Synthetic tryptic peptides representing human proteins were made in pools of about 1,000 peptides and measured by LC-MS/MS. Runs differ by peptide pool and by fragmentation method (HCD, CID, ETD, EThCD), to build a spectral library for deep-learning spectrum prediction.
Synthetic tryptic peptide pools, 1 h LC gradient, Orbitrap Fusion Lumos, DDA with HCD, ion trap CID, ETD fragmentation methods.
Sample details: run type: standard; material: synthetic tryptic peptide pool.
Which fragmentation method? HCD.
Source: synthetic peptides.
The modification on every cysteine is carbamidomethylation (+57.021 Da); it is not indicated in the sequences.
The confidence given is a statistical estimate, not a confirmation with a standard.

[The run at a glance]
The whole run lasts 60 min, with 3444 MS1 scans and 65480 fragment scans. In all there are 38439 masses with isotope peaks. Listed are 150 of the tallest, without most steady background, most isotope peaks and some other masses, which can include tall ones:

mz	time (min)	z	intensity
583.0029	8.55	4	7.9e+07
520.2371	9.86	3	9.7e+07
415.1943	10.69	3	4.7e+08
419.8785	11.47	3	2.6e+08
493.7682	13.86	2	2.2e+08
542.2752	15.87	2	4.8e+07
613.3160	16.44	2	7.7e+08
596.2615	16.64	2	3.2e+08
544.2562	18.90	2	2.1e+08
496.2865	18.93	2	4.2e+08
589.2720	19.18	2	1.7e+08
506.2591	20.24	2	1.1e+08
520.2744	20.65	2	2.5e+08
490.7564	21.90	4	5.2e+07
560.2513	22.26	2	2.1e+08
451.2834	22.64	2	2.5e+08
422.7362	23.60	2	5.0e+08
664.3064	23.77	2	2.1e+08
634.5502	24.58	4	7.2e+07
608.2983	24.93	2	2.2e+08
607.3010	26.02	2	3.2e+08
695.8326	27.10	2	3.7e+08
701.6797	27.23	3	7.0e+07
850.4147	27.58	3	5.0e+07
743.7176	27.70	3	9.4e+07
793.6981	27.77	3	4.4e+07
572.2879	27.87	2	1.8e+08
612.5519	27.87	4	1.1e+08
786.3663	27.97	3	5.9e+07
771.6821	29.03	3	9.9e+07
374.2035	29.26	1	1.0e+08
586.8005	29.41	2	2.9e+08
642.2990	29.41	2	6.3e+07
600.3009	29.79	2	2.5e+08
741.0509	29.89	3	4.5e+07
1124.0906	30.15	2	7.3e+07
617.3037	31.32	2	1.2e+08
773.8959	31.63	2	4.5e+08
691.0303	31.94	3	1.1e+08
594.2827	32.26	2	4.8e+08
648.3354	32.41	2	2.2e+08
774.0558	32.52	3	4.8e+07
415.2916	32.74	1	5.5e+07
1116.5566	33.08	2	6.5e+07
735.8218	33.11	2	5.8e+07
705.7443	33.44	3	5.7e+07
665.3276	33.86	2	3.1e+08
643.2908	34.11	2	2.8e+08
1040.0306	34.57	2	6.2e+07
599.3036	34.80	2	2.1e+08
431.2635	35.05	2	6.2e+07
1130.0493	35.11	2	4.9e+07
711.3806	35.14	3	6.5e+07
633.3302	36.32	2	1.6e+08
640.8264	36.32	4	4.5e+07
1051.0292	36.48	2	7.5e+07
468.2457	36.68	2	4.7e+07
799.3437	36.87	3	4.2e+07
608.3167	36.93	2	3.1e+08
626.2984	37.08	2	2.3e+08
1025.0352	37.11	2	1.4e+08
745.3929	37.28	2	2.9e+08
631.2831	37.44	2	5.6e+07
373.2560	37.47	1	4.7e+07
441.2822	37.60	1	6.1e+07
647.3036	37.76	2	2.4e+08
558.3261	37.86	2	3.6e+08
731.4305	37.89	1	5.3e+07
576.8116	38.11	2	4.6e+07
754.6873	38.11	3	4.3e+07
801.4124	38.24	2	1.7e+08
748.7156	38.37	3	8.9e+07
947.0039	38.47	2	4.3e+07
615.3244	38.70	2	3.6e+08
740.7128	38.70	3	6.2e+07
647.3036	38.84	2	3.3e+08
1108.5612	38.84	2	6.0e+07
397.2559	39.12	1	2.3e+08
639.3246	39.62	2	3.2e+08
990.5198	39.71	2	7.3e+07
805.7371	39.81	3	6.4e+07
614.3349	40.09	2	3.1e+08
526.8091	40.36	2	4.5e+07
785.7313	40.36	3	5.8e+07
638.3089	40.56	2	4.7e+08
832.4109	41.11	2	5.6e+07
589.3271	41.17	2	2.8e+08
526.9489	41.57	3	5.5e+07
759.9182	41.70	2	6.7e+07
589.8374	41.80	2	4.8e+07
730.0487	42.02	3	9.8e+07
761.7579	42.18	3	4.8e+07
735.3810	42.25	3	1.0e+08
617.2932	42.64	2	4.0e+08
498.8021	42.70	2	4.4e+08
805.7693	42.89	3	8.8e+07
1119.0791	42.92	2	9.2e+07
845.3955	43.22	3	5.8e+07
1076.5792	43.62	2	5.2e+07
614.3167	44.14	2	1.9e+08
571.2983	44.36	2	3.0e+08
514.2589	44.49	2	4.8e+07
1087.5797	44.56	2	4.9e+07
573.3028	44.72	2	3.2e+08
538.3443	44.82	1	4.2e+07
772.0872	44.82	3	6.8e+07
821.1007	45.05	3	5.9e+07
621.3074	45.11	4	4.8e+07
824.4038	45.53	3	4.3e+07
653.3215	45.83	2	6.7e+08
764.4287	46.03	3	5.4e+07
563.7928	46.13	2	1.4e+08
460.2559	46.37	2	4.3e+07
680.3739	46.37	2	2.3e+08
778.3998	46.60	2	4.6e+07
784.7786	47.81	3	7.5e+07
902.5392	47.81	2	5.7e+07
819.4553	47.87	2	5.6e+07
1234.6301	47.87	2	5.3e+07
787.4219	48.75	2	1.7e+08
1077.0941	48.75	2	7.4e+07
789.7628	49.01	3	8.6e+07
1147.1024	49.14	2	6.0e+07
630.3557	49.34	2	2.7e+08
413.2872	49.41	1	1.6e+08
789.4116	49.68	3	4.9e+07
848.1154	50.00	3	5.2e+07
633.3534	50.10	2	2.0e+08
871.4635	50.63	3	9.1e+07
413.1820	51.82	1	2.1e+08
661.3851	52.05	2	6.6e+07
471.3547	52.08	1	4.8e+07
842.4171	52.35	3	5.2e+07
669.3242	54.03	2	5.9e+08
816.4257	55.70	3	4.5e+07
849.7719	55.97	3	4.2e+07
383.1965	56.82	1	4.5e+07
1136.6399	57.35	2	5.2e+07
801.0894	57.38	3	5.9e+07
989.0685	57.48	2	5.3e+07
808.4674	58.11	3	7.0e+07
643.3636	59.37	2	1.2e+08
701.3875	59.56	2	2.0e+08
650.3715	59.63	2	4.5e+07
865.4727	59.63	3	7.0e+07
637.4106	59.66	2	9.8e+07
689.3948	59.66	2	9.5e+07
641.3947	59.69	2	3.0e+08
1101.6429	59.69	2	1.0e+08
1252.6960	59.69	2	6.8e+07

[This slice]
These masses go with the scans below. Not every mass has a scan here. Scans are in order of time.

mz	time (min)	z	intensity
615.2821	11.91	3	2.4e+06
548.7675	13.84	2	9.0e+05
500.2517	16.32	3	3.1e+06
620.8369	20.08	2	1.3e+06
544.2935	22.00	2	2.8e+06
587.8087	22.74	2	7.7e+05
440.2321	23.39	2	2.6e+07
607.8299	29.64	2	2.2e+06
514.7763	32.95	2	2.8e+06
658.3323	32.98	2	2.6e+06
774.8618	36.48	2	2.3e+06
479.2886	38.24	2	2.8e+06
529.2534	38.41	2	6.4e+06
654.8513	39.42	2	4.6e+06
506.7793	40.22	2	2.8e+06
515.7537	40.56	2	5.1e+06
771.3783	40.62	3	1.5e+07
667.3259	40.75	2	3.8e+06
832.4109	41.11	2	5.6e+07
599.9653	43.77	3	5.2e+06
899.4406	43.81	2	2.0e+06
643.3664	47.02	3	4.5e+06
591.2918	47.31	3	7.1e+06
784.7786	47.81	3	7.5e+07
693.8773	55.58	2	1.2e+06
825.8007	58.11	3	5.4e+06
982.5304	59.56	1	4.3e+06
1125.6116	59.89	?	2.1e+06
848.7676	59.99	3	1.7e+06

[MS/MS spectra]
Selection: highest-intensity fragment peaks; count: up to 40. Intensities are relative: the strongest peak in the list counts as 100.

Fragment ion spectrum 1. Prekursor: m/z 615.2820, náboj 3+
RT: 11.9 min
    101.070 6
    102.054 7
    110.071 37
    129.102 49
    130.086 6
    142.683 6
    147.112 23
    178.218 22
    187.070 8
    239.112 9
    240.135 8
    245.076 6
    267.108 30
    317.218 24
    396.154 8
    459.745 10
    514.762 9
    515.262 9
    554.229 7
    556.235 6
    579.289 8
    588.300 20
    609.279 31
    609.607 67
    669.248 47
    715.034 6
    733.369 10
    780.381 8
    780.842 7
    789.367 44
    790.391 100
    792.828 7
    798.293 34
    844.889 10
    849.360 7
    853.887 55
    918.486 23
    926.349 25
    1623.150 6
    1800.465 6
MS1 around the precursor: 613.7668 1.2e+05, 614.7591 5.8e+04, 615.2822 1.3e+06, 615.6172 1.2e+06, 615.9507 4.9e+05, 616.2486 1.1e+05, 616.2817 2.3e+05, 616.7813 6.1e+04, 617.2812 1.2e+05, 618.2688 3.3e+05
Marked peaks:
- y1 +K, 147.112
- y3 +GL, 317.218
- y7, 733.369
- y8 +G, 790.391
- y9 +K, 918.486
- y9^2+, 459.745
- y11^2+ +EQ, 588.300
- y15^2+, 789.367
- y16^2+ +E, 853.887
- b2 +HE, 267.108
- b3 +E, 396.154
- b6 +SAD, 669.248
- b7 +E, 798.293
- b8 +Q, 926.349
- b10^2+ +KG, 556.235
- b15^2+, 792.828
- b16^2+ +L, 849.360
- y1-18, 129.102
- y1-17, 130.086
- y10-18^2+, 514.762
- y10-17^2+, 515.262
- y11-18^2+, 579.289
- y15-17^2+, 780.842
- y16-18^2+, 844.889
- a2, 239.112
- parent-18^3+, 609.279
- parent-17^3+, 609.607
- internal-AD, 187.070
- internal-DE, 245.076
- imm(Q), 101.070
- imm(E), 102.054
- imm(H), 110.071
Best candidate: HEESADEQKGSEAEGLK
Assignment confidence: very high
Alternative assignments: none

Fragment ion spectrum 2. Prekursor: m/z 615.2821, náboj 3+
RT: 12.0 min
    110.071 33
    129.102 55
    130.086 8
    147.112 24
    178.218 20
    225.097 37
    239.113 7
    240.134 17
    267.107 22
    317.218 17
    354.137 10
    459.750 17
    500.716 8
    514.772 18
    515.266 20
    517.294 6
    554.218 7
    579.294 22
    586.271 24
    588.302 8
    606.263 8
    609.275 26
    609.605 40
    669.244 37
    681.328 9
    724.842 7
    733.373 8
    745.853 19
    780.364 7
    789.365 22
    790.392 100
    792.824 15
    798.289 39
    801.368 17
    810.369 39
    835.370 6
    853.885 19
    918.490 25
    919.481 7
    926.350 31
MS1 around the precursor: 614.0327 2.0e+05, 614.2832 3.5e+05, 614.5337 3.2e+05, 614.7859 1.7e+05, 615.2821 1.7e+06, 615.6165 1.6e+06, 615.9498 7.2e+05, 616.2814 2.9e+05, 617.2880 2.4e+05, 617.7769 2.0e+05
Same precursor as scan 1 and at about the same time. Shared peaks include that scan's y3, y7, y8, y9, y9^2+, y11^2+, y15^2+ and y16^2+.
Marked peaks:
- y1 +K, 147.112
- y3 +GL, 317.218
- y5 +AE, 517.294
- y7 +SE, 733.373
- y8 +G, 790.392
- y9 +K, 918.490
- y9^2+, 459.750
- y11^2+ +EQ, 588.302
- y13^2+ +AD, 681.328
- y14^2+ +S, 724.842
- y15^2+ +E, 789.365
- y16^2+ +E, 853.885
- b2 +HE, 267.107
- b5 +ESA, 554.218
- b6 +D, 669.244
- b7 +E, 798.289
- b8 +Q, 926.350
- b15^2+, 792.824
- y1-18, 129.102
- y1-17, 130.086
- y10-18^2+, 514.772
- y10-17^2+, 515.266
- y11-18^2+, 579.294
- y15-18^2+, 780.364
- a2, 239.113
- parent-18^3+, 609.275
- parent-17^3+, 609.605
- imm(H), 110.071
- y9 isotope, 919.481
Best candidate: HEESADEQKGSEAEGLK
Assignment confidence: very high
Alternative assignments: none

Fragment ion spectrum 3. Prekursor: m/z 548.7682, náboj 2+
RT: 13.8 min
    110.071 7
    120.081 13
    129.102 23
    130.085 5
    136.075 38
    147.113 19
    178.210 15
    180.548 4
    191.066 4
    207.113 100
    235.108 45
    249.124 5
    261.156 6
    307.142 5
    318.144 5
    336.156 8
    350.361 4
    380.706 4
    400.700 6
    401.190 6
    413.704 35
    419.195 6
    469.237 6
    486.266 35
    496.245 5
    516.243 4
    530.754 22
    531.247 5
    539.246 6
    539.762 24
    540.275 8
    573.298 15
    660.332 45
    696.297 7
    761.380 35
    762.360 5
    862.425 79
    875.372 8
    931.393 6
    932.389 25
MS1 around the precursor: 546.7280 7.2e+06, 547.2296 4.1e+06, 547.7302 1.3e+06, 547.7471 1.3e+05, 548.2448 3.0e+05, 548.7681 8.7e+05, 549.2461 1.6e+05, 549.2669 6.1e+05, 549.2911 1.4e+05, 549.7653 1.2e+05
Marked peaks:
- y1 +K, 147.113
- y2 +N, 261.156
- y4 +PQ, 486.266
- y5 +S, 573.298
- y6 +S, 660.332
- y7 +T, 761.380
- y8 +T, 862.425
- b2 +SF, 235.108
- b3 +T, 336.156
- y1-18, 129.102
- y1-17, 130.085
- y4-17, 469.237
- y9-18^2+, 496.245
- b3-18, 318.144
- b4-18, 419.195
- a2, 207.113
- parent-18^2+, 539.762
- internal-FT, 249.124
- imm(F), 120.081
Best candidate: SFTTSSPQNK
Assignment confidence: very high
Alternative assignments: none

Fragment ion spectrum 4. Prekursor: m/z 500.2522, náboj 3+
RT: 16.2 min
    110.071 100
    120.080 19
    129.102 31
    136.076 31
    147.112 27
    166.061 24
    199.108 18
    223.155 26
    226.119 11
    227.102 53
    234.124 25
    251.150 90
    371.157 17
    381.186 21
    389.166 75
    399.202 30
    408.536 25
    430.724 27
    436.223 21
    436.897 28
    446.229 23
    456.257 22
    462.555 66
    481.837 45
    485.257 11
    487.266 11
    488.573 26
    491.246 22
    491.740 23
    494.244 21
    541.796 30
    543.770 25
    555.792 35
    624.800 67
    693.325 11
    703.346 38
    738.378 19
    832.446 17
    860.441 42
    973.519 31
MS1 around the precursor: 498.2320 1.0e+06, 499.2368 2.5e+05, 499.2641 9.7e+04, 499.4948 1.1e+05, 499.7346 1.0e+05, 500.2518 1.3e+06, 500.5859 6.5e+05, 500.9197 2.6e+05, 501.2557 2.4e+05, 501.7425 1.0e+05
Marked peaks:
- y4, 389.166
- y7 +VLH, 738.378
- y13^2+, 624.800
- y14^2+ +H, 693.325
- y14^3+, 462.555
- b2 +LH, 251.150
- b8^2+, 381.186
- b9 +V, 860.441
- b9^2+, 430.724
- b10 +L, 973.519
- b10^2+, 487.266
- b11^2+ +H, 555.792
- y4-18, 371.157
- y11-18^2+, 543.770
- b14-18^2+, 703.346
- a2, 223.155
- a9, 832.446
- parent-18^3+, 494.244
- internal-PE-28, 199.108
- internal-PE, 227.102
- imm(H), 110.071
Best candidate: LHGSAASHVLHPESG
Assignment confidence: high
Alternative assignments: none

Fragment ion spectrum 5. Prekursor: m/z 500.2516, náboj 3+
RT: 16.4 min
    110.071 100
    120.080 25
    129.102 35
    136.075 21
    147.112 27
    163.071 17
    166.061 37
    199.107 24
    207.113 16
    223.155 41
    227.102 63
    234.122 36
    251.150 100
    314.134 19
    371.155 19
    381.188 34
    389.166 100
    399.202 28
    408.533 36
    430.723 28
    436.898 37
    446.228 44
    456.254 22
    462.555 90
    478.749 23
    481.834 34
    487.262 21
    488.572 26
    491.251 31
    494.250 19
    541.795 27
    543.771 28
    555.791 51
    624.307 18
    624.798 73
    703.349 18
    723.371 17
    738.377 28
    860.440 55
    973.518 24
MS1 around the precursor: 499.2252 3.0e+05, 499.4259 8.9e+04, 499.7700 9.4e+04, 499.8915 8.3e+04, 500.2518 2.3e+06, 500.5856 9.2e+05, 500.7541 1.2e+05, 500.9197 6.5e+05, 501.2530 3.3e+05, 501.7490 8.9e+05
The same precursor as scan 4 and at about the same time. Recurring here: scan 4's b9^2+, b10, b10^2+, b11^2+, y4, y7, y13^2+ and y14^3+.
Marked peaks:
- y2 +SG, 163.071
- y4 +PE, 389.166
- y7 +VLH, 738.377
- y13^2+, 624.798
- y14^3+ +H, 462.555
- b2 +LH, 251.150
- b7, 624.307
- b8^2+ +H, 381.188
- b9 +V, 860.440
- b9^2+, 430.723
- b10 +L, 973.518
- b10^2+, 487.262
- b11^2+ +H, 555.791
- y4-18, 371.155
- y11-18^2+, 543.771
- b14-18^2+, 703.349
- a2, 223.155
- parent-18^3+, 494.250
- internal-PE-28, 199.107
- internal-PE, 227.102
- internal-PES, 314.134
- imm(H), 110.071
Best candidate: LHGSAASHVLHPESG
Assignment confidence: very high
Alternative assignments: none

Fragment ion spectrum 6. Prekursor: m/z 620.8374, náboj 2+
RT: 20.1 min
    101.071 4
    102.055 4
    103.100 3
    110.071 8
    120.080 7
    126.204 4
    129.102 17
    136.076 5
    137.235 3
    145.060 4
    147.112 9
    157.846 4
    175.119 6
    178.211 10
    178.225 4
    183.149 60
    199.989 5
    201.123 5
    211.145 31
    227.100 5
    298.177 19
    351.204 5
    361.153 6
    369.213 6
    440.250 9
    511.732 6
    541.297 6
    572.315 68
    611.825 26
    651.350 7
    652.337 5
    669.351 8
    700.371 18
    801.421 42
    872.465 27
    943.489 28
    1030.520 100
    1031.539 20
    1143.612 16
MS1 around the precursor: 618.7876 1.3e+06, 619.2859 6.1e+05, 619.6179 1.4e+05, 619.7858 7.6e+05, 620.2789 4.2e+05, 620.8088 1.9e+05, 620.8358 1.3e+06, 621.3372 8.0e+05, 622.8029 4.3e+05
Marked peaks:
- y1 +R, 175.119
- y6, 572.315
- y7 +Q, 700.371
- y8 +T, 801.421
- y9 +A, 872.465
- y10 +A, 943.489
- y11 +S, 1030.520
- y12 +L, 1143.612
- b2 +PL, 211.145
- b3 +S, 298.177
- b4 +A, 369.213
- b5 +A, 440.250
- b6 +T, 541.297
- b7 +Q, 669.351
- b4-18, 351.204
- b7-18, 651.350
- b7-17, 652.337
- a2, 183.149
- parent-18^2+, 611.825
- internal-GS, 145.060
- internal-LS, 201.123
- imm(Q), 101.071
- y11 isotope, 1031.539
Best candidate: PLSAATQPGSVGR
Assignment confidence: very high
Alternative assignments: none

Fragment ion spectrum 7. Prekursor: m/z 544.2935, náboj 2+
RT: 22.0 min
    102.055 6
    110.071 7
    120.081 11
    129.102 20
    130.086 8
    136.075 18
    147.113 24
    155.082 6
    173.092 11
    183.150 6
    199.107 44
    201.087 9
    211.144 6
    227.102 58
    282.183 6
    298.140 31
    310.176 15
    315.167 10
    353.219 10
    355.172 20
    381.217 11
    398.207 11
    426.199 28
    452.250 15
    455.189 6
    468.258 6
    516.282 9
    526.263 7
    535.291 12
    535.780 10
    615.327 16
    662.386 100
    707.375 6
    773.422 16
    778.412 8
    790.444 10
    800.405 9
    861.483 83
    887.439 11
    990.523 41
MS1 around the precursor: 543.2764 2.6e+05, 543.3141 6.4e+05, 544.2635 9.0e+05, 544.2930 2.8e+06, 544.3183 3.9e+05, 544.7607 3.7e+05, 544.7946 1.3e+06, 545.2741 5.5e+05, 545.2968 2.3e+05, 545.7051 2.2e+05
Marked peaks:
- y1 +K, 147.113
- y2 +Y, 310.176
- y3 +A, 381.217
- y4 +A, 452.250
- y6 +PI, 662.386
- y7 +Q, 790.444
- y8 +A, 861.483
- y9 +E, 990.523
- b2 +PE, 227.102
- b3 +A, 298.140
- b4 +Q, 426.199
- b7 +PIA, 707.375
- b8 +A, 778.412
- y1-18, 129.102
- y1-17, 130.086
- y7-17, 773.422
- a2, 199.107
- a4, 398.207
- parent-18^2+, 535.291
- parent-17^2+, 535.780
- internal-EA-28, 173.092
- internal-PI-28, 183.150
- internal-EA, 201.087
- internal-PI, 211.144
- internal-PIA, 282.183
- internal-PIAA, 353.219
- internal-PIAAY, 516.282
- imm(E), 102.055
- imm(Y), 136.075
Best candidate: PEAQPIAAYK
Assignment confidence: very high
Alternative assignments: none

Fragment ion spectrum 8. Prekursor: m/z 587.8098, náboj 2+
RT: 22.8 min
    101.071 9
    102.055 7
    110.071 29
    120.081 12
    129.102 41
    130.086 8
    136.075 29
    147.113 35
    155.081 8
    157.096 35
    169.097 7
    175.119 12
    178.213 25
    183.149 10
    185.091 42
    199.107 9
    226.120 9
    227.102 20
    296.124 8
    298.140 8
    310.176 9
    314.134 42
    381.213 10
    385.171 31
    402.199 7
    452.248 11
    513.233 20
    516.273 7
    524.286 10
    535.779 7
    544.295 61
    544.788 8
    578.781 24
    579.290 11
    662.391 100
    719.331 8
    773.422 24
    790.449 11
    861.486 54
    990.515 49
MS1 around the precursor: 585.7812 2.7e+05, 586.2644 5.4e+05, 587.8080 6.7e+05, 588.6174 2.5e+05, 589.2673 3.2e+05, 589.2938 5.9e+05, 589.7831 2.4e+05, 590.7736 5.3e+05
Relative to scan 7, this peptide measures about 87.03 Da heavier. Shared peaks include scan 7's y1, y2, y3, y4, y6, y7, y8 and y9. Moved by the same mass: that scan's b2 to 314.134 (b3 here), b3 to 385.171 (b4 here), b4 to 513.233 (b5 here).
Marked peaks:
- y1 +K, 147.113
- y2 +Y, 310.176
- y3 +A, 381.213
- y4 +A, 452.248
- y6 +PI, 662.391
- y7 +Q, 790.449
- y8 +A, 861.486
- y9 +E, 990.515
- y10^2+ +P, 544.295
- b2 +SP, 185.091
- b3 +E, 314.134
- b4 +A, 385.171
- b5 +Q, 513.233
- y1-18, 129.102
- y1-17, 130.086
- y7-17, 773.422
- y10-17^2+, 535.779
- b3-18, 296.124
- a2, 157.096
- parent-17^2+, 579.290
- internal-PE-28, 199.107
- internal-QP, 226.120
- internal-PE, 227.102
- internal-PEA, 298.140
- imm(Q), 101.071
- imm(E), 102.055
- imm(Y), 136.075
- y10^2+ isotope, 544.788
Best candidate: SPEAQPIAAYK
Assignment confidence: very high
Alternative assignments: none

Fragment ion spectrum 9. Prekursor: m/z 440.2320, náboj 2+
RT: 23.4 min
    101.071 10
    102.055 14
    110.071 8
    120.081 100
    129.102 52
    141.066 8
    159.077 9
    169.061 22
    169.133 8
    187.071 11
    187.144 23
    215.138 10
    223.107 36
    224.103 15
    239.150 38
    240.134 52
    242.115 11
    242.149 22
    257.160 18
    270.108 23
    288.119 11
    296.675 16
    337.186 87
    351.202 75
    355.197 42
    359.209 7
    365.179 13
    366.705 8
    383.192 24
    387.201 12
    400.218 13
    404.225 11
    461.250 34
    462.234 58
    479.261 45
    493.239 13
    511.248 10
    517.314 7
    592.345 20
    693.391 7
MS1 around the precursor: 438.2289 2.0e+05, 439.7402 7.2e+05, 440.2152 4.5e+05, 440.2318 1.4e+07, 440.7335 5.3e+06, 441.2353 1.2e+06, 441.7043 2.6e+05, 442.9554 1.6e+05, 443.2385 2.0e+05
Marked peaks:
- y2 +FG, 223.107
- y3 +K, 351.202
- y4 +Q, 479.261
- y4^2+, 240.134
- y5 +L, 592.345
- y5^2+, 296.675
- y6 +T, 693.391
- b2 +EG, 187.071
- b3 +T, 288.119
- y4-18, 461.250
- y4-17, 462.234
- y7-18^2+, 366.705
- b2-18, 169.061
- b3-18, 270.108
- b4-18, 383.192
- b5-18, 511.248
- a1, 102.055
- a2, 159.077
- internal-TL-28, 187.144
- internal-TL, 215.138
- internal-LQ, 242.149
- internal-QK, 257.160
- internal-GTLQ, 400.218
- internal-QKF, 404.225
- internal-LQKF, 517.314
- imm(Q), 101.071
- imm(F), 120.081
Best candidate: EGTLQKFG
Assignment confidence: very high
Alternative assignments: none

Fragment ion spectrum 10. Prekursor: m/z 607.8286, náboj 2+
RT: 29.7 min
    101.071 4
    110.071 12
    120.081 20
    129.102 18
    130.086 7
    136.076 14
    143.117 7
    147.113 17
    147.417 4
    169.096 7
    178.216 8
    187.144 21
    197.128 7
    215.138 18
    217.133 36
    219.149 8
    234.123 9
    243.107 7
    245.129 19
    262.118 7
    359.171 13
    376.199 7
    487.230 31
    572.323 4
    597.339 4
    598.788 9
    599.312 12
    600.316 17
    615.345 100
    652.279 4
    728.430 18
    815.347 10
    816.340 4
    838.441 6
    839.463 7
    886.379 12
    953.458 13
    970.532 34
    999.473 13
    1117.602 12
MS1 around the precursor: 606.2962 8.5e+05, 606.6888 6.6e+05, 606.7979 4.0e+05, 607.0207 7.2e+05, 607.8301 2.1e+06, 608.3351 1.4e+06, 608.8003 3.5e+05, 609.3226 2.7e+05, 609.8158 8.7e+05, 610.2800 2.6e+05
Marked peaks:
- y1 +K, 147.113
- y6, 615.345
- y7 +I, 728.430
- y9 +NQ, 970.532
- y10 +F, 1117.602
- b2 +PF, 245.129
- b3 +N, 359.171
- b4 +Q, 487.230
- b5 +I, 600.316
- y1-18, 129.102
- y1-17, 130.086
- y6-18, 597.339
- y8-17, 839.463
- a2, 217.133
- a5, 572.323
- parent-17^2+, 599.312
- internal-FN-28, 234.123
- internal-NQ, 243.107
- internal-FN, 262.118
- imm(Q), 101.071
- imm(F), 120.081
Best candidate: PFNQIPGNSLK
Assignment confidence: very high
Alternative assignments: none

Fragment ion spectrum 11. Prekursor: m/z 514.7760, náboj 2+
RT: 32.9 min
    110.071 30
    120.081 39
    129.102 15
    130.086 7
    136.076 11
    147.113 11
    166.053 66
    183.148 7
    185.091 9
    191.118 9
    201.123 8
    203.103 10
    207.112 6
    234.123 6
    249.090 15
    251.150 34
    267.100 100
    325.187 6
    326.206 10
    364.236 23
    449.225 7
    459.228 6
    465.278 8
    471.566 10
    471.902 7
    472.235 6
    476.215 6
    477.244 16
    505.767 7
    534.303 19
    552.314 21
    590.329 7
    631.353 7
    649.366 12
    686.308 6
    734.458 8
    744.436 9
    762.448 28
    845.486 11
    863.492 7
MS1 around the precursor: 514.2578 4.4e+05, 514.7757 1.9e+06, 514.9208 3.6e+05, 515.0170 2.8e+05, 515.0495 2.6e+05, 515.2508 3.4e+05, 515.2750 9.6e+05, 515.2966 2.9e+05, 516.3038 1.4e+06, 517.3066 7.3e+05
Marked peaks:
- y1 +M(ox), 166.053
- y2 +T, 267.100
- y4 +PI, 477.244
- b2 +LH, 251.150
- b3 +L, 364.236
- b4 +T, 465.278
- b5 +S, 552.314
- b6 +P, 649.366
- b6^2+, 325.187
- b7 +I, 762.448
- b8 +T, 863.492
- y2-64, 203.103
- y2-18, 249.090
- y4-18, 459.228
- y8-18^2+, 449.225
- b5-18, 534.303
- b6-18, 631.353
- b7-18, 744.436
- b8-18, 845.486
- a7, 734.458
- parent-18^2+, 505.767
- internal-SP, 185.091
- imm(H), 110.071
Best candidate: LHLTSPITM(ox)
Assignment confidence: very high
Alternative assignments: none

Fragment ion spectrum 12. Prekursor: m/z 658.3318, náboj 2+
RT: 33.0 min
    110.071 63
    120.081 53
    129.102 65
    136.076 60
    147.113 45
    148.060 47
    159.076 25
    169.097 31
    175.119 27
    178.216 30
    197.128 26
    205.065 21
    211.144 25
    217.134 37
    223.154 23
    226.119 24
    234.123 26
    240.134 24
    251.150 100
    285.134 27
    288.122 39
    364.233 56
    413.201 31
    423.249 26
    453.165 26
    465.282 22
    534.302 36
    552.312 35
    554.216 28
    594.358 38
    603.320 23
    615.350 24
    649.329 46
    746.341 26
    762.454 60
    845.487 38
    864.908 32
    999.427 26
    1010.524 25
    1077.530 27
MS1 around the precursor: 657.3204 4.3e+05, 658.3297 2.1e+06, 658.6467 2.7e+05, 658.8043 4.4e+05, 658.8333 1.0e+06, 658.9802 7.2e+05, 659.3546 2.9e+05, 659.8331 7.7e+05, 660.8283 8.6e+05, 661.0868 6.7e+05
Against scan 11, this peptide measures about 287.11 Da heavier. The two peak together, so the shorter may have broken off the longer in the ion source. Shared peaks include scan 11's b2, b3, b4, b5 and b7. Moved by the same mass: that scan's y1 to 453.165 (y4 here), y2 to 554.216 (y5 here).
Marked peaks:
- y1 +E, 148.060
- y4 +M(ox)GT, 453.165
- y5 +T, 554.216
- b2 +LH, 251.150
- b3 +L, 364.233
- b4 +T, 465.282
- b5 +S, 552.312
- b7 +PI, 762.454
- b9 +TM(ox), 1010.524
- y3-18, 288.122
- y7-18, 746.341
- b8-18, 845.487
- b8-18^2+, 423.249
- a2, 223.154
- parent-18^2+, 649.329
- internal-GT, 159.076
- internal-M(ox)G, 205.065
- internal-PI, 211.144
- imm(H), 110.071
Best candidate: LHLTSPITM(ox)GTE
Assignment confidence: very high
Alternative assignments: none

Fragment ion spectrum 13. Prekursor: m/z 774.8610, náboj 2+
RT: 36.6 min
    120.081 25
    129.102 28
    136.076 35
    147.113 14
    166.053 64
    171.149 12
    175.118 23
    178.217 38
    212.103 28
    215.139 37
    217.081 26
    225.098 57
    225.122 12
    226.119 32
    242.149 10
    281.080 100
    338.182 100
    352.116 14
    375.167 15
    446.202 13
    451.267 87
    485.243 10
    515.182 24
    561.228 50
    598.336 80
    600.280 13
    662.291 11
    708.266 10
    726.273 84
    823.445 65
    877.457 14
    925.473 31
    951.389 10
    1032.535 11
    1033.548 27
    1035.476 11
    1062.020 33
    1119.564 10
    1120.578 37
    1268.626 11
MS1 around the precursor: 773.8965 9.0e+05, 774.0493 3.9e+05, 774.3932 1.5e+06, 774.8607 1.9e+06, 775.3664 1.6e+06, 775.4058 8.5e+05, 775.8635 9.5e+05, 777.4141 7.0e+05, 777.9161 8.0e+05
Marked peaks:
- y1 +M(ox), 166.053
- y2 +D, 281.080
- y3 +A, 352.116
- y4 +Y, 515.182
- y6 +PN, 726.273
- y8 +PQ, 951.389
- b2 +SH, 225.098
- b3 +L, 338.182
- b4 +I, 451.267
- b5 +F, 598.336
- b7 +PQ, 823.445
- y2-64, 217.081
- y6-18, 708.266
- internal-PN, 212.103
- internal-PQ, 226.119
- internal-PNY, 375.167
- internal-PNYA, 446.202
- internal-PNYAD, 561.228
- internal-PQPNY, 600.280
- imm(F), 120.081
- imm(Y), 136.076
Best candidate: SHLIFPQPNYADM(ox)
Assignment confidence: very high
Alternative assignments: none

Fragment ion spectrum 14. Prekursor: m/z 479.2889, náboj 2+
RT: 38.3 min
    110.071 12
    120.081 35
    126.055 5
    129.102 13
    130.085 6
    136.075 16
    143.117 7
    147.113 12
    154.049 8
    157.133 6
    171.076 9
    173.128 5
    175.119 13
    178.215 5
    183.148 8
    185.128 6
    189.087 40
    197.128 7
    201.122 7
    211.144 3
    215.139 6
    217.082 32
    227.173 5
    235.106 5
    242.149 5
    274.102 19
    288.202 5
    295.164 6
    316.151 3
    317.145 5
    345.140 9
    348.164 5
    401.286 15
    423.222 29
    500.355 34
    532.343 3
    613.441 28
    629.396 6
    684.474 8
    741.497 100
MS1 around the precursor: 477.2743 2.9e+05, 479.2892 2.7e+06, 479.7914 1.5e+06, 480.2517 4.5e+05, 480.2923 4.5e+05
Marked peaks:
- y1 +R, 175.119
- y2 +L, 288.202
- y3 +L, 401.286
- y4 +V, 500.355
- y5 +L, 613.441
- y6 +A, 684.474
- y7 +G, 741.497
- b2 +SE, 217.082
- b3 +G, 274.102
- b4 +A, 345.140
- a2, 189.087
- a4, 317.145
- internal-AL-28, 157.133
- internal-AL, 185.128
- internal-LL, 227.173
- internal-GAL, 242.149
Best candidate: SEGALVLLR
Assignment confidence: very high
Alternative assignments: none

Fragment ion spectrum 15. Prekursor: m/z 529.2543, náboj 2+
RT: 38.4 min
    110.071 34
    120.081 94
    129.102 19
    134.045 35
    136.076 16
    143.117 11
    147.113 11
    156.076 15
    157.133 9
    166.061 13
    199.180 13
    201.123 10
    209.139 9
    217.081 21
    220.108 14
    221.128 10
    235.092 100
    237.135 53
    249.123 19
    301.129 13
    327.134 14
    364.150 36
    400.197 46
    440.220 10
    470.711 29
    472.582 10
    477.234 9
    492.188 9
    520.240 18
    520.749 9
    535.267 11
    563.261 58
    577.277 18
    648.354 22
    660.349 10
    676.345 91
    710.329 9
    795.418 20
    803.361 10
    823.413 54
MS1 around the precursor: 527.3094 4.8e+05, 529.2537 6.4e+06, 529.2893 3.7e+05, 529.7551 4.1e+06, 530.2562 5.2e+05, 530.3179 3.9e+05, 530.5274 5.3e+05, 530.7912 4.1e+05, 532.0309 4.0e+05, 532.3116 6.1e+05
Marked peaks:
- y1 +D, 134.045
- y2 +T, 235.092
- b2 +VH, 237.135
- b3 +Y, 400.197
- b4 +Y, 563.261
- b5 +I, 676.345
- b6 +F, 823.413
- y2-18, 217.081
- y3-18, 364.150
- y4-18, 477.234
- y6-18, 803.361
- y7-18^2+, 470.711
- a2, 209.139
- a4, 535.267
- a5, 648.354
- a6, 795.418
- internal-FT-28, 221.128
- internal-FT, 249.123
- internal-HY, 301.129
- internal-YY, 327.134
- internal-YYI, 440.220
- internal-HYYI, 577.277
- imm(H), 110.071
- imm(F), 120.081
- imm(Y), 136.076
Best candidate: VHYYIFTD
Assignment confidence: very high
Alternative assignments: none

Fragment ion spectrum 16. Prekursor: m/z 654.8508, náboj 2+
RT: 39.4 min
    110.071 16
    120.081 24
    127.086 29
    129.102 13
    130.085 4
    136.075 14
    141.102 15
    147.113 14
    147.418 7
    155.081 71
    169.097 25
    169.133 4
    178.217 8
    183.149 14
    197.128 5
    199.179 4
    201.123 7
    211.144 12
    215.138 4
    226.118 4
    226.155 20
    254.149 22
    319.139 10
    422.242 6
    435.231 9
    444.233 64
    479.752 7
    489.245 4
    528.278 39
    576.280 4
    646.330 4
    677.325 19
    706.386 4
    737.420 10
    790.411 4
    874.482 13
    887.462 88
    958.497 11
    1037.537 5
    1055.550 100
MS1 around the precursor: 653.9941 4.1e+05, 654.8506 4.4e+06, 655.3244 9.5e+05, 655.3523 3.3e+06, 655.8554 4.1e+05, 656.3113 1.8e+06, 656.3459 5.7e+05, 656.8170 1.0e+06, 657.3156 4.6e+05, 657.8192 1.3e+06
Marked peaks:
- y2 +HY, 319.139
- y4 +GL, 489.245
- y5 +S, 576.280
- y6 +T, 677.325
- y7 +L, 790.411
- y8 +P, 887.462
- y8^2+, 444.233
- y9 +A, 958.497
- y9^2+, 479.752
- y10 +P, 1055.550
- y10^2+, 528.278
- b2 +GP, 155.081
- b3 +V, 254.149
- b5 +PA, 422.242
- y8-18^2+, 435.231
- y10-18, 1037.537
- a2, 127.086
- a3, 226.155
- parent-17^2+, 646.330
- internal-PA-28, 141.102
- internal-PA, 169.097
- internal-PV-28, 169.133
- internal-PL-28, 183.149
- internal-PV, 197.128
- internal-PL, 211.144
- internal-LT, 215.138
- imm(H), 110.071
- imm(Y), 136.075
Best candidate: GPVPAPLTSGLHY
Assignment confidence: very high
Alternative assignments: none

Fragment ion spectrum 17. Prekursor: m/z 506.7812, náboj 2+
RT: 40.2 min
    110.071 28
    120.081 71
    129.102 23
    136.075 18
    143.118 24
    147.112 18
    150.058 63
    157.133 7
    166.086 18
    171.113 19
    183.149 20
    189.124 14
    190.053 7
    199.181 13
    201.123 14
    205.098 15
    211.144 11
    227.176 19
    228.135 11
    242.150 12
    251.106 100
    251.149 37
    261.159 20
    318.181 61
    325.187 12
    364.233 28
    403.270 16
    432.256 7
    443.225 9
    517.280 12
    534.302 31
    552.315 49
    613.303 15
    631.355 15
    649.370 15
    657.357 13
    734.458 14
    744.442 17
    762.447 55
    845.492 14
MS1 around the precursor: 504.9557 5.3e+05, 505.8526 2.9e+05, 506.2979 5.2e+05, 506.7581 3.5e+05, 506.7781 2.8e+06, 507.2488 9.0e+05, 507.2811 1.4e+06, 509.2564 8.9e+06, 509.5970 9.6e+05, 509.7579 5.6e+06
Compared with scan 11, the neutral mass is about 15.99 Da lighter. Recurring here: scan 11's b2, b3, b5, b6, b6^2+ and b7. Moved by the same mass: that scan's y1 to 150.058, y2 to 251.106.
Marked peaks:
- y1 +M, 150.058
- y2 +T, 251.106
- b2 +LH, 251.149
- b3 +L, 364.233
- b5 +TS, 552.315
- b6 +P, 649.370
- b6^2+, 325.187
- b7 +I, 762.447
- b8^2+ +T, 432.256
- y4-18, 443.225
- b5-18, 534.302
- b6-18, 631.355
- b7-18, 744.442
- b8-18, 845.492
- a7, 734.458
- internal-PI-28, 183.149
- internal-PI, 211.144
- imm(H), 110.071
Best candidate: LHLTSPITM
Assignment confidence: very high
Alternative assignments: none

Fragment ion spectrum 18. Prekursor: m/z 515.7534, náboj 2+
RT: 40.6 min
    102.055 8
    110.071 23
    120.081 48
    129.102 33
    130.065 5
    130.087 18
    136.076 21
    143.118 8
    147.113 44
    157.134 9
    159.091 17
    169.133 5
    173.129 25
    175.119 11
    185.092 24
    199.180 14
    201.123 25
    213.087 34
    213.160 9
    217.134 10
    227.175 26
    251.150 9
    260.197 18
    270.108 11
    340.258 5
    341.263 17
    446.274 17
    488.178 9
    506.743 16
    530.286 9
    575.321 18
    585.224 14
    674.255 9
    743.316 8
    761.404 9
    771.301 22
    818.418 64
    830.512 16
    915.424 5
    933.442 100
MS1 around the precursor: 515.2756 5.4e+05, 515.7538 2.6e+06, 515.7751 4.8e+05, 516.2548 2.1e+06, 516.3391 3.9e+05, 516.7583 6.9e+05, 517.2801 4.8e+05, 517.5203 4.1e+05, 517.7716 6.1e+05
Marked peaks:
- y1 +K, 147.113
- y2 +I, 260.197
- y3 +W, 446.274
- y4 +E, 575.321
- y5 +W, 761.404
- y6 +G, 818.418
- y7 +D, 933.442
- b2 +PD, 213.087
- b3 +G, 270.108
- b5 +WE, 585.224
- b6 +W, 771.301
- y1-18, 129.102
- y1-17, 130.087
- y7-18, 915.424
- a2, 185.092
- a6, 743.316
- parent-18^2+, 506.743
- internal-DGWE, 488.178
- imm(E), 102.055
- imm(W), 159.091
Best candidate: PDGWEWIK
Assignment confidence: very high
Alternative assignments: none

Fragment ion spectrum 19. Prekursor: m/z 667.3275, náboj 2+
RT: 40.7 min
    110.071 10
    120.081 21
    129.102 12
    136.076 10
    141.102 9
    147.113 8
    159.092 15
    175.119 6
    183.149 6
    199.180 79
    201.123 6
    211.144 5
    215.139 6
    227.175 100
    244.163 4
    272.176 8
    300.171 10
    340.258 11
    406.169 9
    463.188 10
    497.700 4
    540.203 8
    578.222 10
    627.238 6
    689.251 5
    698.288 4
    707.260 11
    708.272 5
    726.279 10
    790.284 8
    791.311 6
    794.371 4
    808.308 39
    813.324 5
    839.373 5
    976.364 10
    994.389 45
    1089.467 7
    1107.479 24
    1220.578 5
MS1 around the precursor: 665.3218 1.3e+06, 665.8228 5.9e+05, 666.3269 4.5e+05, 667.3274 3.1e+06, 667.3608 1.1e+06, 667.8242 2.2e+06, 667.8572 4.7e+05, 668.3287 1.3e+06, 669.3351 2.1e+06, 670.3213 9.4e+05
Marked peaks:
- y3 +HSY, 406.169
- y4 +G, 463.188
- y5 +D, 578.222
- y6 +E, 707.260
- y7 +T, 808.308
- y8 +W, 994.389
- y8^2+, 497.700
- y9 +I, 1107.479
- y10 +L, 1220.578
- b2 +IL, 227.175
- b3 +I, 340.258
- y6-18, 689.251
- y7-18, 790.284
- y8-18, 976.364
- y9-18, 1089.467
- a2, 199.180
- internal-IW-28, 272.176
- internal-IW, 300.171
- imm(H), 110.071
- imm(Y), 136.076
- imm(W), 159.092
- y6 isotope, 708.272
Best candidate: ILIWTEDGHSY
Assignment confidence: very high
Alternative assignments: none

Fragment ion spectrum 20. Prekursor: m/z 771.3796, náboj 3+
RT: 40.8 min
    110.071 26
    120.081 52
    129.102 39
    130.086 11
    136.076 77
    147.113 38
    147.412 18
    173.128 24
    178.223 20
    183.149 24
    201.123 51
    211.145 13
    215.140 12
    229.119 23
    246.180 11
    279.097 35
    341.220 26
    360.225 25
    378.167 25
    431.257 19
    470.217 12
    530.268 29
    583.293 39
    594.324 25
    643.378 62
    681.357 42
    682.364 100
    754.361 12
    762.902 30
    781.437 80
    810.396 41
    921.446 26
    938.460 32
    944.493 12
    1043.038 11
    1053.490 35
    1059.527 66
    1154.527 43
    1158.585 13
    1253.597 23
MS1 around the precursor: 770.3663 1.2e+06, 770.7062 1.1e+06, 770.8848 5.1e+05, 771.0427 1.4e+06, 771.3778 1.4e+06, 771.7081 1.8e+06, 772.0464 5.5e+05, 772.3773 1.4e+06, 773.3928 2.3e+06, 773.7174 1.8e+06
Marked peaks:
- y1 +K, 147.113
- y2 +V, 246.180
- y3 +N, 360.225
- y4 +A, 431.257
- y5 +Y, 594.324
- y6 +S, 681.357
- y7 +E, 810.396
- y8 +Q, 938.460
- y9 +D, 1053.490
- y10 +T, 1154.527
- y11 +V, 1253.597
- b5, 470.217
- b6 +L, 583.293
- b7 +V, 682.364
- b8 +V, 781.437
- b9 +Y, 944.493
- b10 +D, 1059.527
- b10^2+, 530.268
- b11 +V, 1158.585
- y1-18, 129.102
- y1-17, 130.086
- y8-17, 921.446
- internal-VT-28, 173.128
- internal-VT, 201.123
- internal-YD, 279.097
- internal-VYD, 378.167
- imm(H), 110.071
- imm(F), 120.081
- imm(Y), 136.076
Best candidate: GAHGFLVVYDVTDQESYANVK
Assignment confidence: very high
Alternative assignments: none

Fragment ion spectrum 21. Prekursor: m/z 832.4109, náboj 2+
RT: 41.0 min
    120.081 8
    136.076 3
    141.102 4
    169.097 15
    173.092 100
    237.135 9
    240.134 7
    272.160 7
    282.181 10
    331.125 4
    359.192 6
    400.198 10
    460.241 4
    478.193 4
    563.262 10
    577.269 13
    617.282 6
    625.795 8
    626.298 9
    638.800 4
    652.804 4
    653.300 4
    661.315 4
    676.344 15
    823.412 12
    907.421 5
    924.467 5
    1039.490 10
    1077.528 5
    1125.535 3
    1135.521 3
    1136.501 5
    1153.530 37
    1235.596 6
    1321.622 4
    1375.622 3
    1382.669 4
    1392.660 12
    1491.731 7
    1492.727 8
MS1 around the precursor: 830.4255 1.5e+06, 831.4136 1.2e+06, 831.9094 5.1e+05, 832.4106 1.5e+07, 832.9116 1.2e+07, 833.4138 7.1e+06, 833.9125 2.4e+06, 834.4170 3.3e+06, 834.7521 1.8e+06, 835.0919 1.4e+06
Against scan 15, this peptide measures about 606.31 Da heavier. Shared peaks include scan 15's b2, b3, b4, b5 and b6.
Marked peaks:
- y2 +PG, 173.092
- y3 +V, 272.160
- b2 +VH, 237.135
- b3 +Y, 400.198
- b4 +Y, 563.262
- b5 +I, 676.344
- b6 +F, 823.412
- b7 +T, 924.467
- b8 +D, 1039.490
- b9 +N, 1153.530
- b9^2+, 577.269
- b10^2+ +P, 625.795
- b11 +A, 1321.622
- b11^2+, 661.315
- b12 +A, 1392.660
- b13 +V, 1491.731
- b9-18, 1135.521
- b9-17, 1136.501
- b10-17^2+, 617.282
- b11-17^2+, 652.804
- b12-17, 1375.622
- a9, 1125.535
- internal-PA-28, 141.102
- internal-PA, 169.097
- internal-PAA, 240.134
- internal-TDN, 331.125
- internal-FTDN, 478.193
- imm(F), 120.081
- imm(Y), 136.076
- b10^2+ isotope, 626.298
- b11-17^2+ isotope, 653.300
- b13 isotope, 1492.727
Best candidate: VHYYIFTDNPAAVPG
Assignment confidence: very high
Alternative assignments: none

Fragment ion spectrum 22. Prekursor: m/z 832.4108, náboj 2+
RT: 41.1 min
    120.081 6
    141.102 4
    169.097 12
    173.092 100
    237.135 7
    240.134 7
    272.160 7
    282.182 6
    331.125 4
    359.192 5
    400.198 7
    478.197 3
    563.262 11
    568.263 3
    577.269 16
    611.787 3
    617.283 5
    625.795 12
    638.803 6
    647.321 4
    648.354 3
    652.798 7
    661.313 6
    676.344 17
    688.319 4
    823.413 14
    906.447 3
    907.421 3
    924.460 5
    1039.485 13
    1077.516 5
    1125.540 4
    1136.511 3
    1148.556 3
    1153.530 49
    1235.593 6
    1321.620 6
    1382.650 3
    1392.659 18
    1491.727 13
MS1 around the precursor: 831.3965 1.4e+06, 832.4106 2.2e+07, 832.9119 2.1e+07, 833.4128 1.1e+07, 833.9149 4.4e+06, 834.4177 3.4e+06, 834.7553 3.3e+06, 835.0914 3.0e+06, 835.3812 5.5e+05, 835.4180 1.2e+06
The same precursor as scan 21 and at about the same time. The peaks in common include scan 21's b9^2+, b10^2+, b11, b11^2+, b12, b13, y2 and y3.
Marked peaks:
- y2 +PG, 173.092
- y3 +V, 272.160
- b2 +VH, 237.135
- b3 +Y, 400.198
- b4 +Y, 563.262
- b5 +I, 676.344
- b6 +F, 823.413
- b7 +T, 924.460
- b8 +D, 1039.485
- b9 +N, 1153.530
- b9^2+, 577.269
- b10^2+ +P, 625.795
- b11 +A, 1321.620
- b11^2+, 661.313
- b12 +A, 1392.659
- b13 +V, 1491.727
- b7-18, 906.447
- b9-17, 1136.511
- b9-18^2+, 568.263
- b10-17^2+, 617.283
- b11-17^2+, 652.798
- b12-17^2+, 688.319
- a5, 648.354
- a9, 1125.540
- internal-PA-28, 141.102
- internal-PA, 169.097
- internal-PAA, 240.134
- internal-TDN, 331.125
- internal-FTDN, 478.197
- imm(F), 120.081
Best candidate: VHYYIFTDNPAAVPG
Assignment confidence: very high
Alternative assignments: none

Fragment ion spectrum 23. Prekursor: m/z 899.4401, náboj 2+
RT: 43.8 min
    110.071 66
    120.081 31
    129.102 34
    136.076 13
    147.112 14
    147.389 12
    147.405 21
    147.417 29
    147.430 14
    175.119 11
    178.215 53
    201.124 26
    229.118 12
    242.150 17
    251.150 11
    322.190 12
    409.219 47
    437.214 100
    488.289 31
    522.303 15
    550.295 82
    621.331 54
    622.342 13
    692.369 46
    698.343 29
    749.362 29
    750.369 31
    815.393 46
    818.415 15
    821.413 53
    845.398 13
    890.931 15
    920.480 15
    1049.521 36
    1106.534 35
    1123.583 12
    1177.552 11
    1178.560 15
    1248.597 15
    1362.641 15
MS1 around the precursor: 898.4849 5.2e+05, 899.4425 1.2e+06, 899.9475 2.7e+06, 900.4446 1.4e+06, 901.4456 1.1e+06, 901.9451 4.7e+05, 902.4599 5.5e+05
Marked peaks:
- y7, 749.362
- y11, 1177.552
- y12 +A, 1248.597
- b2 +DL, 229.118
- b4 +AH, 437.214
- b5 +L, 550.295
- b6 +A, 621.331
- b7 +A, 692.369
- b8 +E, 821.413
- b9 +V, 920.480
- b10 +E, 1049.521
- b11 +G, 1106.534
- b15^2+, 818.415
- a2, 201.124
- a4, 409.219
- a5, 522.303
- parent-17^2+, 890.931
- internal-LQ, 242.150
- internal-HL, 251.150
- internal-LAH, 322.190
- imm(H), 110.071
- b6 isotope, 622.342
- y11 isotope, 1178.560
Best candidate: DLAHLAAEVEGKCLQSG
Assignment confidence: very high
Alternative assignments: none

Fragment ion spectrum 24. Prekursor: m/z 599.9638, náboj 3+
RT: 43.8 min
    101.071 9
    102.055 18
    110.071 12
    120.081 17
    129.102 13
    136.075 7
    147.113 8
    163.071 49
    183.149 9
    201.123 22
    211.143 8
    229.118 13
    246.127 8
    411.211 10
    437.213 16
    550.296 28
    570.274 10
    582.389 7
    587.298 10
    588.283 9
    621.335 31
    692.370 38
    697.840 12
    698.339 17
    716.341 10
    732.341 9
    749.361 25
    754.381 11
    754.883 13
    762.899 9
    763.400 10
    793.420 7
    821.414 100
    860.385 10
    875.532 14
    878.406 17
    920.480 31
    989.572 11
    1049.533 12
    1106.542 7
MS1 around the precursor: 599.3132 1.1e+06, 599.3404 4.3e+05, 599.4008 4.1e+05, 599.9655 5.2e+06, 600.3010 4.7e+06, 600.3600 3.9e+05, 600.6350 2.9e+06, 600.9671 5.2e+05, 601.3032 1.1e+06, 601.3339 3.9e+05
The same neutral mass as scan 23, at another charge and at about the same time. Shared peaks include scan 23's b5, b6, b7, b8, b9, b10, b11 and y7.
Marked peaks:
- y2 +SG, 163.071
- y7, 749.361
- y8 +E, 878.406
- b2 +DL, 229.118
- b4 +AH, 437.213
- b5 +L, 550.296
- b6 +A, 621.335
- b7 +A, 692.370
- b8 +E, 821.414
- b8^2+, 411.211
- b9 +V, 920.480
- b10 +E, 1049.533
- b11 +G, 1106.542
- b13^2+ +KC, 697.840
- b14^2+ +L, 754.381
- y7-17, 732.341
- y8-18, 860.385
- a2, 201.123
- a8, 793.420
- imm(Q), 101.071
- imm(E), 102.055
- imm(H), 110.071
- b13^2+ isotope, 698.339
- b14^2+ isotope, 754.883
Best candidate: DLAHLAAEVEGKCLQSG
Assignment confidence: very high
Alternative assignments: none

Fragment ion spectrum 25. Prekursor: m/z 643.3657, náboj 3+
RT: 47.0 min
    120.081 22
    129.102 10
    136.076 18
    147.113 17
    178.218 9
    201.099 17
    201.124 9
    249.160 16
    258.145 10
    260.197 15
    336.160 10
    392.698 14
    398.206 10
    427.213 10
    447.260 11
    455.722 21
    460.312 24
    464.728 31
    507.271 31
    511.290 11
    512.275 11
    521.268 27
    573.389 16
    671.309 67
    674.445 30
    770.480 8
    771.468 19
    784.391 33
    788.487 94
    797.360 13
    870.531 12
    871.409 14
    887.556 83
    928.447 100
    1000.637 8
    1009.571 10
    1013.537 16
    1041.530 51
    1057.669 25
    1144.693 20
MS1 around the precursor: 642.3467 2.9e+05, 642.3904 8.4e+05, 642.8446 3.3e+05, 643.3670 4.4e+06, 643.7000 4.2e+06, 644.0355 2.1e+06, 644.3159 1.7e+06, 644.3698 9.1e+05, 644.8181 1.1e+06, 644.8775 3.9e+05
Marked peaks:
- y1 +K, 147.113
- y2 +L, 260.197
- y4 +SI, 460.312
- y5 +I, 573.389
- y6 +T, 674.445
- y7 +N, 788.487
- y8 +V, 887.556
- y9 +L, 1000.637
- y10 +G, 1057.669
- y11 +S, 1144.693
- b6, 671.309
- b6^2+, 336.160
- b7 +L, 784.391
- b7^2+, 392.698
- b9 +SG, 928.447
- b9^2+, 464.728
- b10 +L, 1041.530
- b10^2+, 521.268
- y1-18, 129.102
- y7-18, 770.480
- y7-17, 771.468
- y8-17, 870.531
- b8-18^2+, 427.213
- b9-18^2+, 455.722
- a10, 1013.537
- internal-LS, 201.124
- internal-LSG, 258.145
Best candidate: PRNSSELSGLVNTISILK
Assignment confidence: very high
Alternative assignments: none

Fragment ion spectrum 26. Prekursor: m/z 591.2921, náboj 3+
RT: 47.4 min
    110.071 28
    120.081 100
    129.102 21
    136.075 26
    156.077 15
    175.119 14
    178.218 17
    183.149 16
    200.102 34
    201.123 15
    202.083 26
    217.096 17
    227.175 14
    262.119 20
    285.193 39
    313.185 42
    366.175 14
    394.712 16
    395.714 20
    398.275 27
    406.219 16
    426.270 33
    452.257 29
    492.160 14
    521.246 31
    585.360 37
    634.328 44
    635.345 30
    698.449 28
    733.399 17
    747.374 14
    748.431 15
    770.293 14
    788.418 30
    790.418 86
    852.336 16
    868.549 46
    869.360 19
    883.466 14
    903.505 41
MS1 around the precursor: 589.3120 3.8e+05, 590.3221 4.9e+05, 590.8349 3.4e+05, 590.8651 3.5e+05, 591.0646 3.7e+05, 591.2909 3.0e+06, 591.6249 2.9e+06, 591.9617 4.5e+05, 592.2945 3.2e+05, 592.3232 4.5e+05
Marked peaks:
- y1 +H, 156.077
- y3 +HL, 406.219
- y4 +D, 521.246
- y5 +L, 634.328
- y6 +V, 733.399
- y7 +G, 790.418
- y7^2+, 395.714
- y8 +L, 903.505
- y8^2+, 452.257
- b2 +FN, 262.119
- b6, 770.293
- b7 +V, 869.360
- b7-17, 852.336
- internal-LDH, 366.175
- imm(H), 110.071
- imm(F), 120.081
- imm(Y), 136.075
Best candidate: FNQCYGVLGVLDHLH
Assignment confidence: very high
Alternative assignments: none

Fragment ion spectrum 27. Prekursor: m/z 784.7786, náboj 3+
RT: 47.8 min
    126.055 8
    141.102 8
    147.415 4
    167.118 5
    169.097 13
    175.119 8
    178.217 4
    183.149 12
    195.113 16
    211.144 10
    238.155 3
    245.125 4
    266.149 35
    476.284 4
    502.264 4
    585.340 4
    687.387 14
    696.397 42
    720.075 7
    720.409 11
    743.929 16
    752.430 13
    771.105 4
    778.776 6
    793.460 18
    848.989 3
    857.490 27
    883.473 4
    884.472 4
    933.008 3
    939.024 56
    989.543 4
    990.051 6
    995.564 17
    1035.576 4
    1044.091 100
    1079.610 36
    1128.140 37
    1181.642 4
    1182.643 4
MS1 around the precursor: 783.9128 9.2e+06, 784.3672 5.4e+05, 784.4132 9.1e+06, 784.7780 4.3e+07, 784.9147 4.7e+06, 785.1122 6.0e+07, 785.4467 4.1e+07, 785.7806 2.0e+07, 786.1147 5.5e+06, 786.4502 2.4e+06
Marked peaks:
- y1 +R, 175.119
- y11^2+, 585.340
- y13^2+ +GF, 687.387
- y14^2+ +L, 743.929
- y15^2+ +V, 793.460
- y16^2+ +Q, 857.490
- y17^2+ +Y, 939.024
- y18^2+ +I, 995.564
- y19^2+ +P, 1044.091
- y19^3+, 696.397
- y20^2+ +A, 1079.610
- y20^3+, 720.075
- y21^2+ +P, 1128.140
- y21^3+, 752.430
- b2 +PP, 195.113
- b3 +A, 266.149
- b5 +PI, 476.284
- b17^2+, 883.473
- b18^2+ +V, 933.008
- b19^2+ +I, 989.543
- y2-17, 245.125
- y19-17^2+, 1035.576
- a2, 167.118
- a3, 238.155
- parent-18^3+, 778.776
- internal-PA-28, 141.102
- internal-PA, 169.097
- internal-PI-28, 183.149
- internal-PI, 211.144
- internal-PIYQ, 502.264
- y20^3+ isotope, 720.409
- b19^2+ isotope, 990.051
Best candidate: PPAPIYQVLGFGPRSQGVILSR
Assignment confidence: very high
Alternative assignments: none

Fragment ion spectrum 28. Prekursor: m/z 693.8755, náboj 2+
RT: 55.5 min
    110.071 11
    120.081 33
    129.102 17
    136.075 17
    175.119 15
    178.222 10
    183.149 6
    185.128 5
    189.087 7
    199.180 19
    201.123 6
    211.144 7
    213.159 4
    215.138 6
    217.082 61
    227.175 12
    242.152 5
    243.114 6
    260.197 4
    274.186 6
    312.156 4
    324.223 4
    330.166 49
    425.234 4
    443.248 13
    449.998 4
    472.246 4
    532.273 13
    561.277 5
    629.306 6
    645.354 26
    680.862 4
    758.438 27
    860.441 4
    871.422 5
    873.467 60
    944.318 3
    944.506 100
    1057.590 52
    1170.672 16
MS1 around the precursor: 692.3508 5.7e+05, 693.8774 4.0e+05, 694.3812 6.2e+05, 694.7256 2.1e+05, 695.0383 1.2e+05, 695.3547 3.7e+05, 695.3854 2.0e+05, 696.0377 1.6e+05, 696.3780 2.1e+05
Marked peaks:
- y1 +R, 175.119
- y2 +V, 274.186
- y4 +EE, 532.273
- y5 +L, 645.354
- y6 +I, 758.438
- y7 +D, 873.467
- y8 +A, 944.506
- y9 +L, 1057.590
- y10 +L, 1170.672
- b2 +SE, 217.082
- b3 +L, 330.166
- b4 +L, 443.248
- b6 +AD, 629.306
- b3-18, 312.156
- b4-18, 425.234
- a2, 189.087
- internal-LA, 185.128
- internal-LL-28, 199.180
- internal-LL, 227.175
Best candidate: SELLADILEEVR
Assignment confidence: very high
Alternative assignments: none

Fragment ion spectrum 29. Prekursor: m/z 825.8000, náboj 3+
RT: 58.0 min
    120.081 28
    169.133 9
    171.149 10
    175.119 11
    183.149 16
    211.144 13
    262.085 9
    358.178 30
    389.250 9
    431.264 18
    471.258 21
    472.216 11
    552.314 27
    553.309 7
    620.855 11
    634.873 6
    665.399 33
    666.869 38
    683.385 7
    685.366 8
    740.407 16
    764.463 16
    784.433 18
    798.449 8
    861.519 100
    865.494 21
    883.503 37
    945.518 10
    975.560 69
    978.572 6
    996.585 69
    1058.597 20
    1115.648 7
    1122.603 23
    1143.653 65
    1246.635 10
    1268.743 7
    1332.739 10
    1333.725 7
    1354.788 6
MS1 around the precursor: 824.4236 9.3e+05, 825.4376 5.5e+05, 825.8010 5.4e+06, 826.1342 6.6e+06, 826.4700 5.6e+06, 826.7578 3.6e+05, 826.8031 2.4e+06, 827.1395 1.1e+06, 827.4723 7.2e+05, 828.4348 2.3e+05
Marked peaks:
- y1 +R, 175.119
- y3 +TL, 389.250
- y4 +Y, 552.314
- y5 +I, 665.399
- y6 +V, 764.463
- y7 +P, 861.519
- y7^2+, 431.264
- y8 +N, 975.560
- y9 +M(ox), 1122.603
- y11 +PL, 1332.739
- y11^2+, 666.869
- y12^2+ +F, 740.407
- b6, 683.385
- b7 +T, 784.433
- b8 +V, 883.503
- b9 +I, 996.585
- b10 +F, 1143.653
- b11^2+ +P, 620.855
- y9-64, 1058.597
- y11-64, 1268.743
- y11-64^2+, 634.873
- b8-18, 865.494
- b9-18, 978.572
- a2, 171.149
- a10, 1115.648
- internal-PL-28, 183.149
- internal-PL, 211.144
- internal-M(ox)N, 262.085
- internal-PLM(ox), 358.178
- internal-PLM(ox)N, 472.216
- imm(F), 120.081
- y4 isotope, 553.309
- y11 isotope, 1333.725
Best candidate: VVSLFHTVIFPLM(ox)NPVIYTLR
Assignment confidence: very high
Alternative assignments: none

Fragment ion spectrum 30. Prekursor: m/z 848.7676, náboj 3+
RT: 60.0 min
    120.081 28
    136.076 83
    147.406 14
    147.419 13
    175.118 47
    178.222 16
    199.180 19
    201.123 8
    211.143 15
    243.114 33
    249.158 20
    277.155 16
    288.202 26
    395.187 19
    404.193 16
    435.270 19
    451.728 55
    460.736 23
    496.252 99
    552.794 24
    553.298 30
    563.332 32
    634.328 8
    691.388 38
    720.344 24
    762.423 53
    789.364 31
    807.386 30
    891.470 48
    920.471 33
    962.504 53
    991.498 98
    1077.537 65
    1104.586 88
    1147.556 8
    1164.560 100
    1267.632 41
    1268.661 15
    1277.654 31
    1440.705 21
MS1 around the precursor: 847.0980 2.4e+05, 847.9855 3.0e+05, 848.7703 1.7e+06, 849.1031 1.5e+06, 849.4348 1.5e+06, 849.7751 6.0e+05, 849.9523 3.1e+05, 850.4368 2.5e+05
Marked peaks:
- y1 +R, 175.118
- y2 +L, 288.202
- y3 +F, 435.270
- y4 +Q, 563.332
- y5 +Q, 691.388
- y6 +A, 762.423
- y7 +E, 891.470
- y8 +A, 962.504
- y9 +D, 1077.537
- y10 +S, 1164.560
- y11 +L, 1277.654
- y12 +Y, 1440.705
- b6, 720.344
- b7 +S, 807.386
- b7^2+, 404.193
- b8 +L, 920.471
- b8^2+, 460.736
- b9 +A, 991.498
- b9^2+, 496.252
- b10 +L, 1104.586
- b10^2+, 552.794
- b11 +Y, 1267.632
- b11^2+, 634.328
- b7-18, 789.364
- b7-18^2+, 395.187
- b8-18^2+, 451.728
- internal-IS, 201.123
- internal-PI, 211.143
- internal-LY-28, 249.158
- internal-LY, 277.155
- imm(F), 120.081
- imm(Y), 136.076
- b10^2+ isotope, 553.298
Best candidate: HWEGPISLALYLSDAEAQQFLR
Assignment confidence: very high
Alternative assignments: none

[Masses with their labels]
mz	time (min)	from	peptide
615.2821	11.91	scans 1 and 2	HEESADEQKGSEAEGLK
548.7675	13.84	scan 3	SFTTSSPQNK
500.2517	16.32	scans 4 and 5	LHGSAASHVLHPESG
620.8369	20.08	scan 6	PLSAATQPGSVGR
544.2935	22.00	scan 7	PEAQPIAAYK
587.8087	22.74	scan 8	SPEAQPIAAYK
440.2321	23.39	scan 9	EGTLQKFG
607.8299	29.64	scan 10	PFNQIPGNSLK
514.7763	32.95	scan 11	LHLTSPITM(ox)
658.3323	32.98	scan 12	LHLTSPITM(ox)GTE
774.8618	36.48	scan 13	SHLIFPQPNYADM(ox)
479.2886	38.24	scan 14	SEGALVLLR
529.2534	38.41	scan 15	VHYYIFTD
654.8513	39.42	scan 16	GPVPAPLTSGLHY
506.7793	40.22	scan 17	LHLTSPITM
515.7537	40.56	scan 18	PDGWEWIK
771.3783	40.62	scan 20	GAHGFLVVYDVTDQESYANVK
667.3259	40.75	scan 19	ILIWTEDGHSY
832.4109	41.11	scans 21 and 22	VHYYIFTDNPAAVPG
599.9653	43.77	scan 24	DLAHLAAEVEGKCLQSG
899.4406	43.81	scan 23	DLAHLAAEVEGKCLQSG
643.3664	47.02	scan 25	PRNSSELSGLVNTISILK
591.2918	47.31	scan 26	FNQCYGVLGVLDHLH
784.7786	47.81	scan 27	PPAPIYQVLGFGPRSQGVILSR
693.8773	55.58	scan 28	SELLADILEEVR
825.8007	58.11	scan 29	VVSLFHTVIFPLM(ox)NPVIYTLR
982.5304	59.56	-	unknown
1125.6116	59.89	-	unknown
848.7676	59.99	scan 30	HWEGPISLALYLSDAEAQQFLR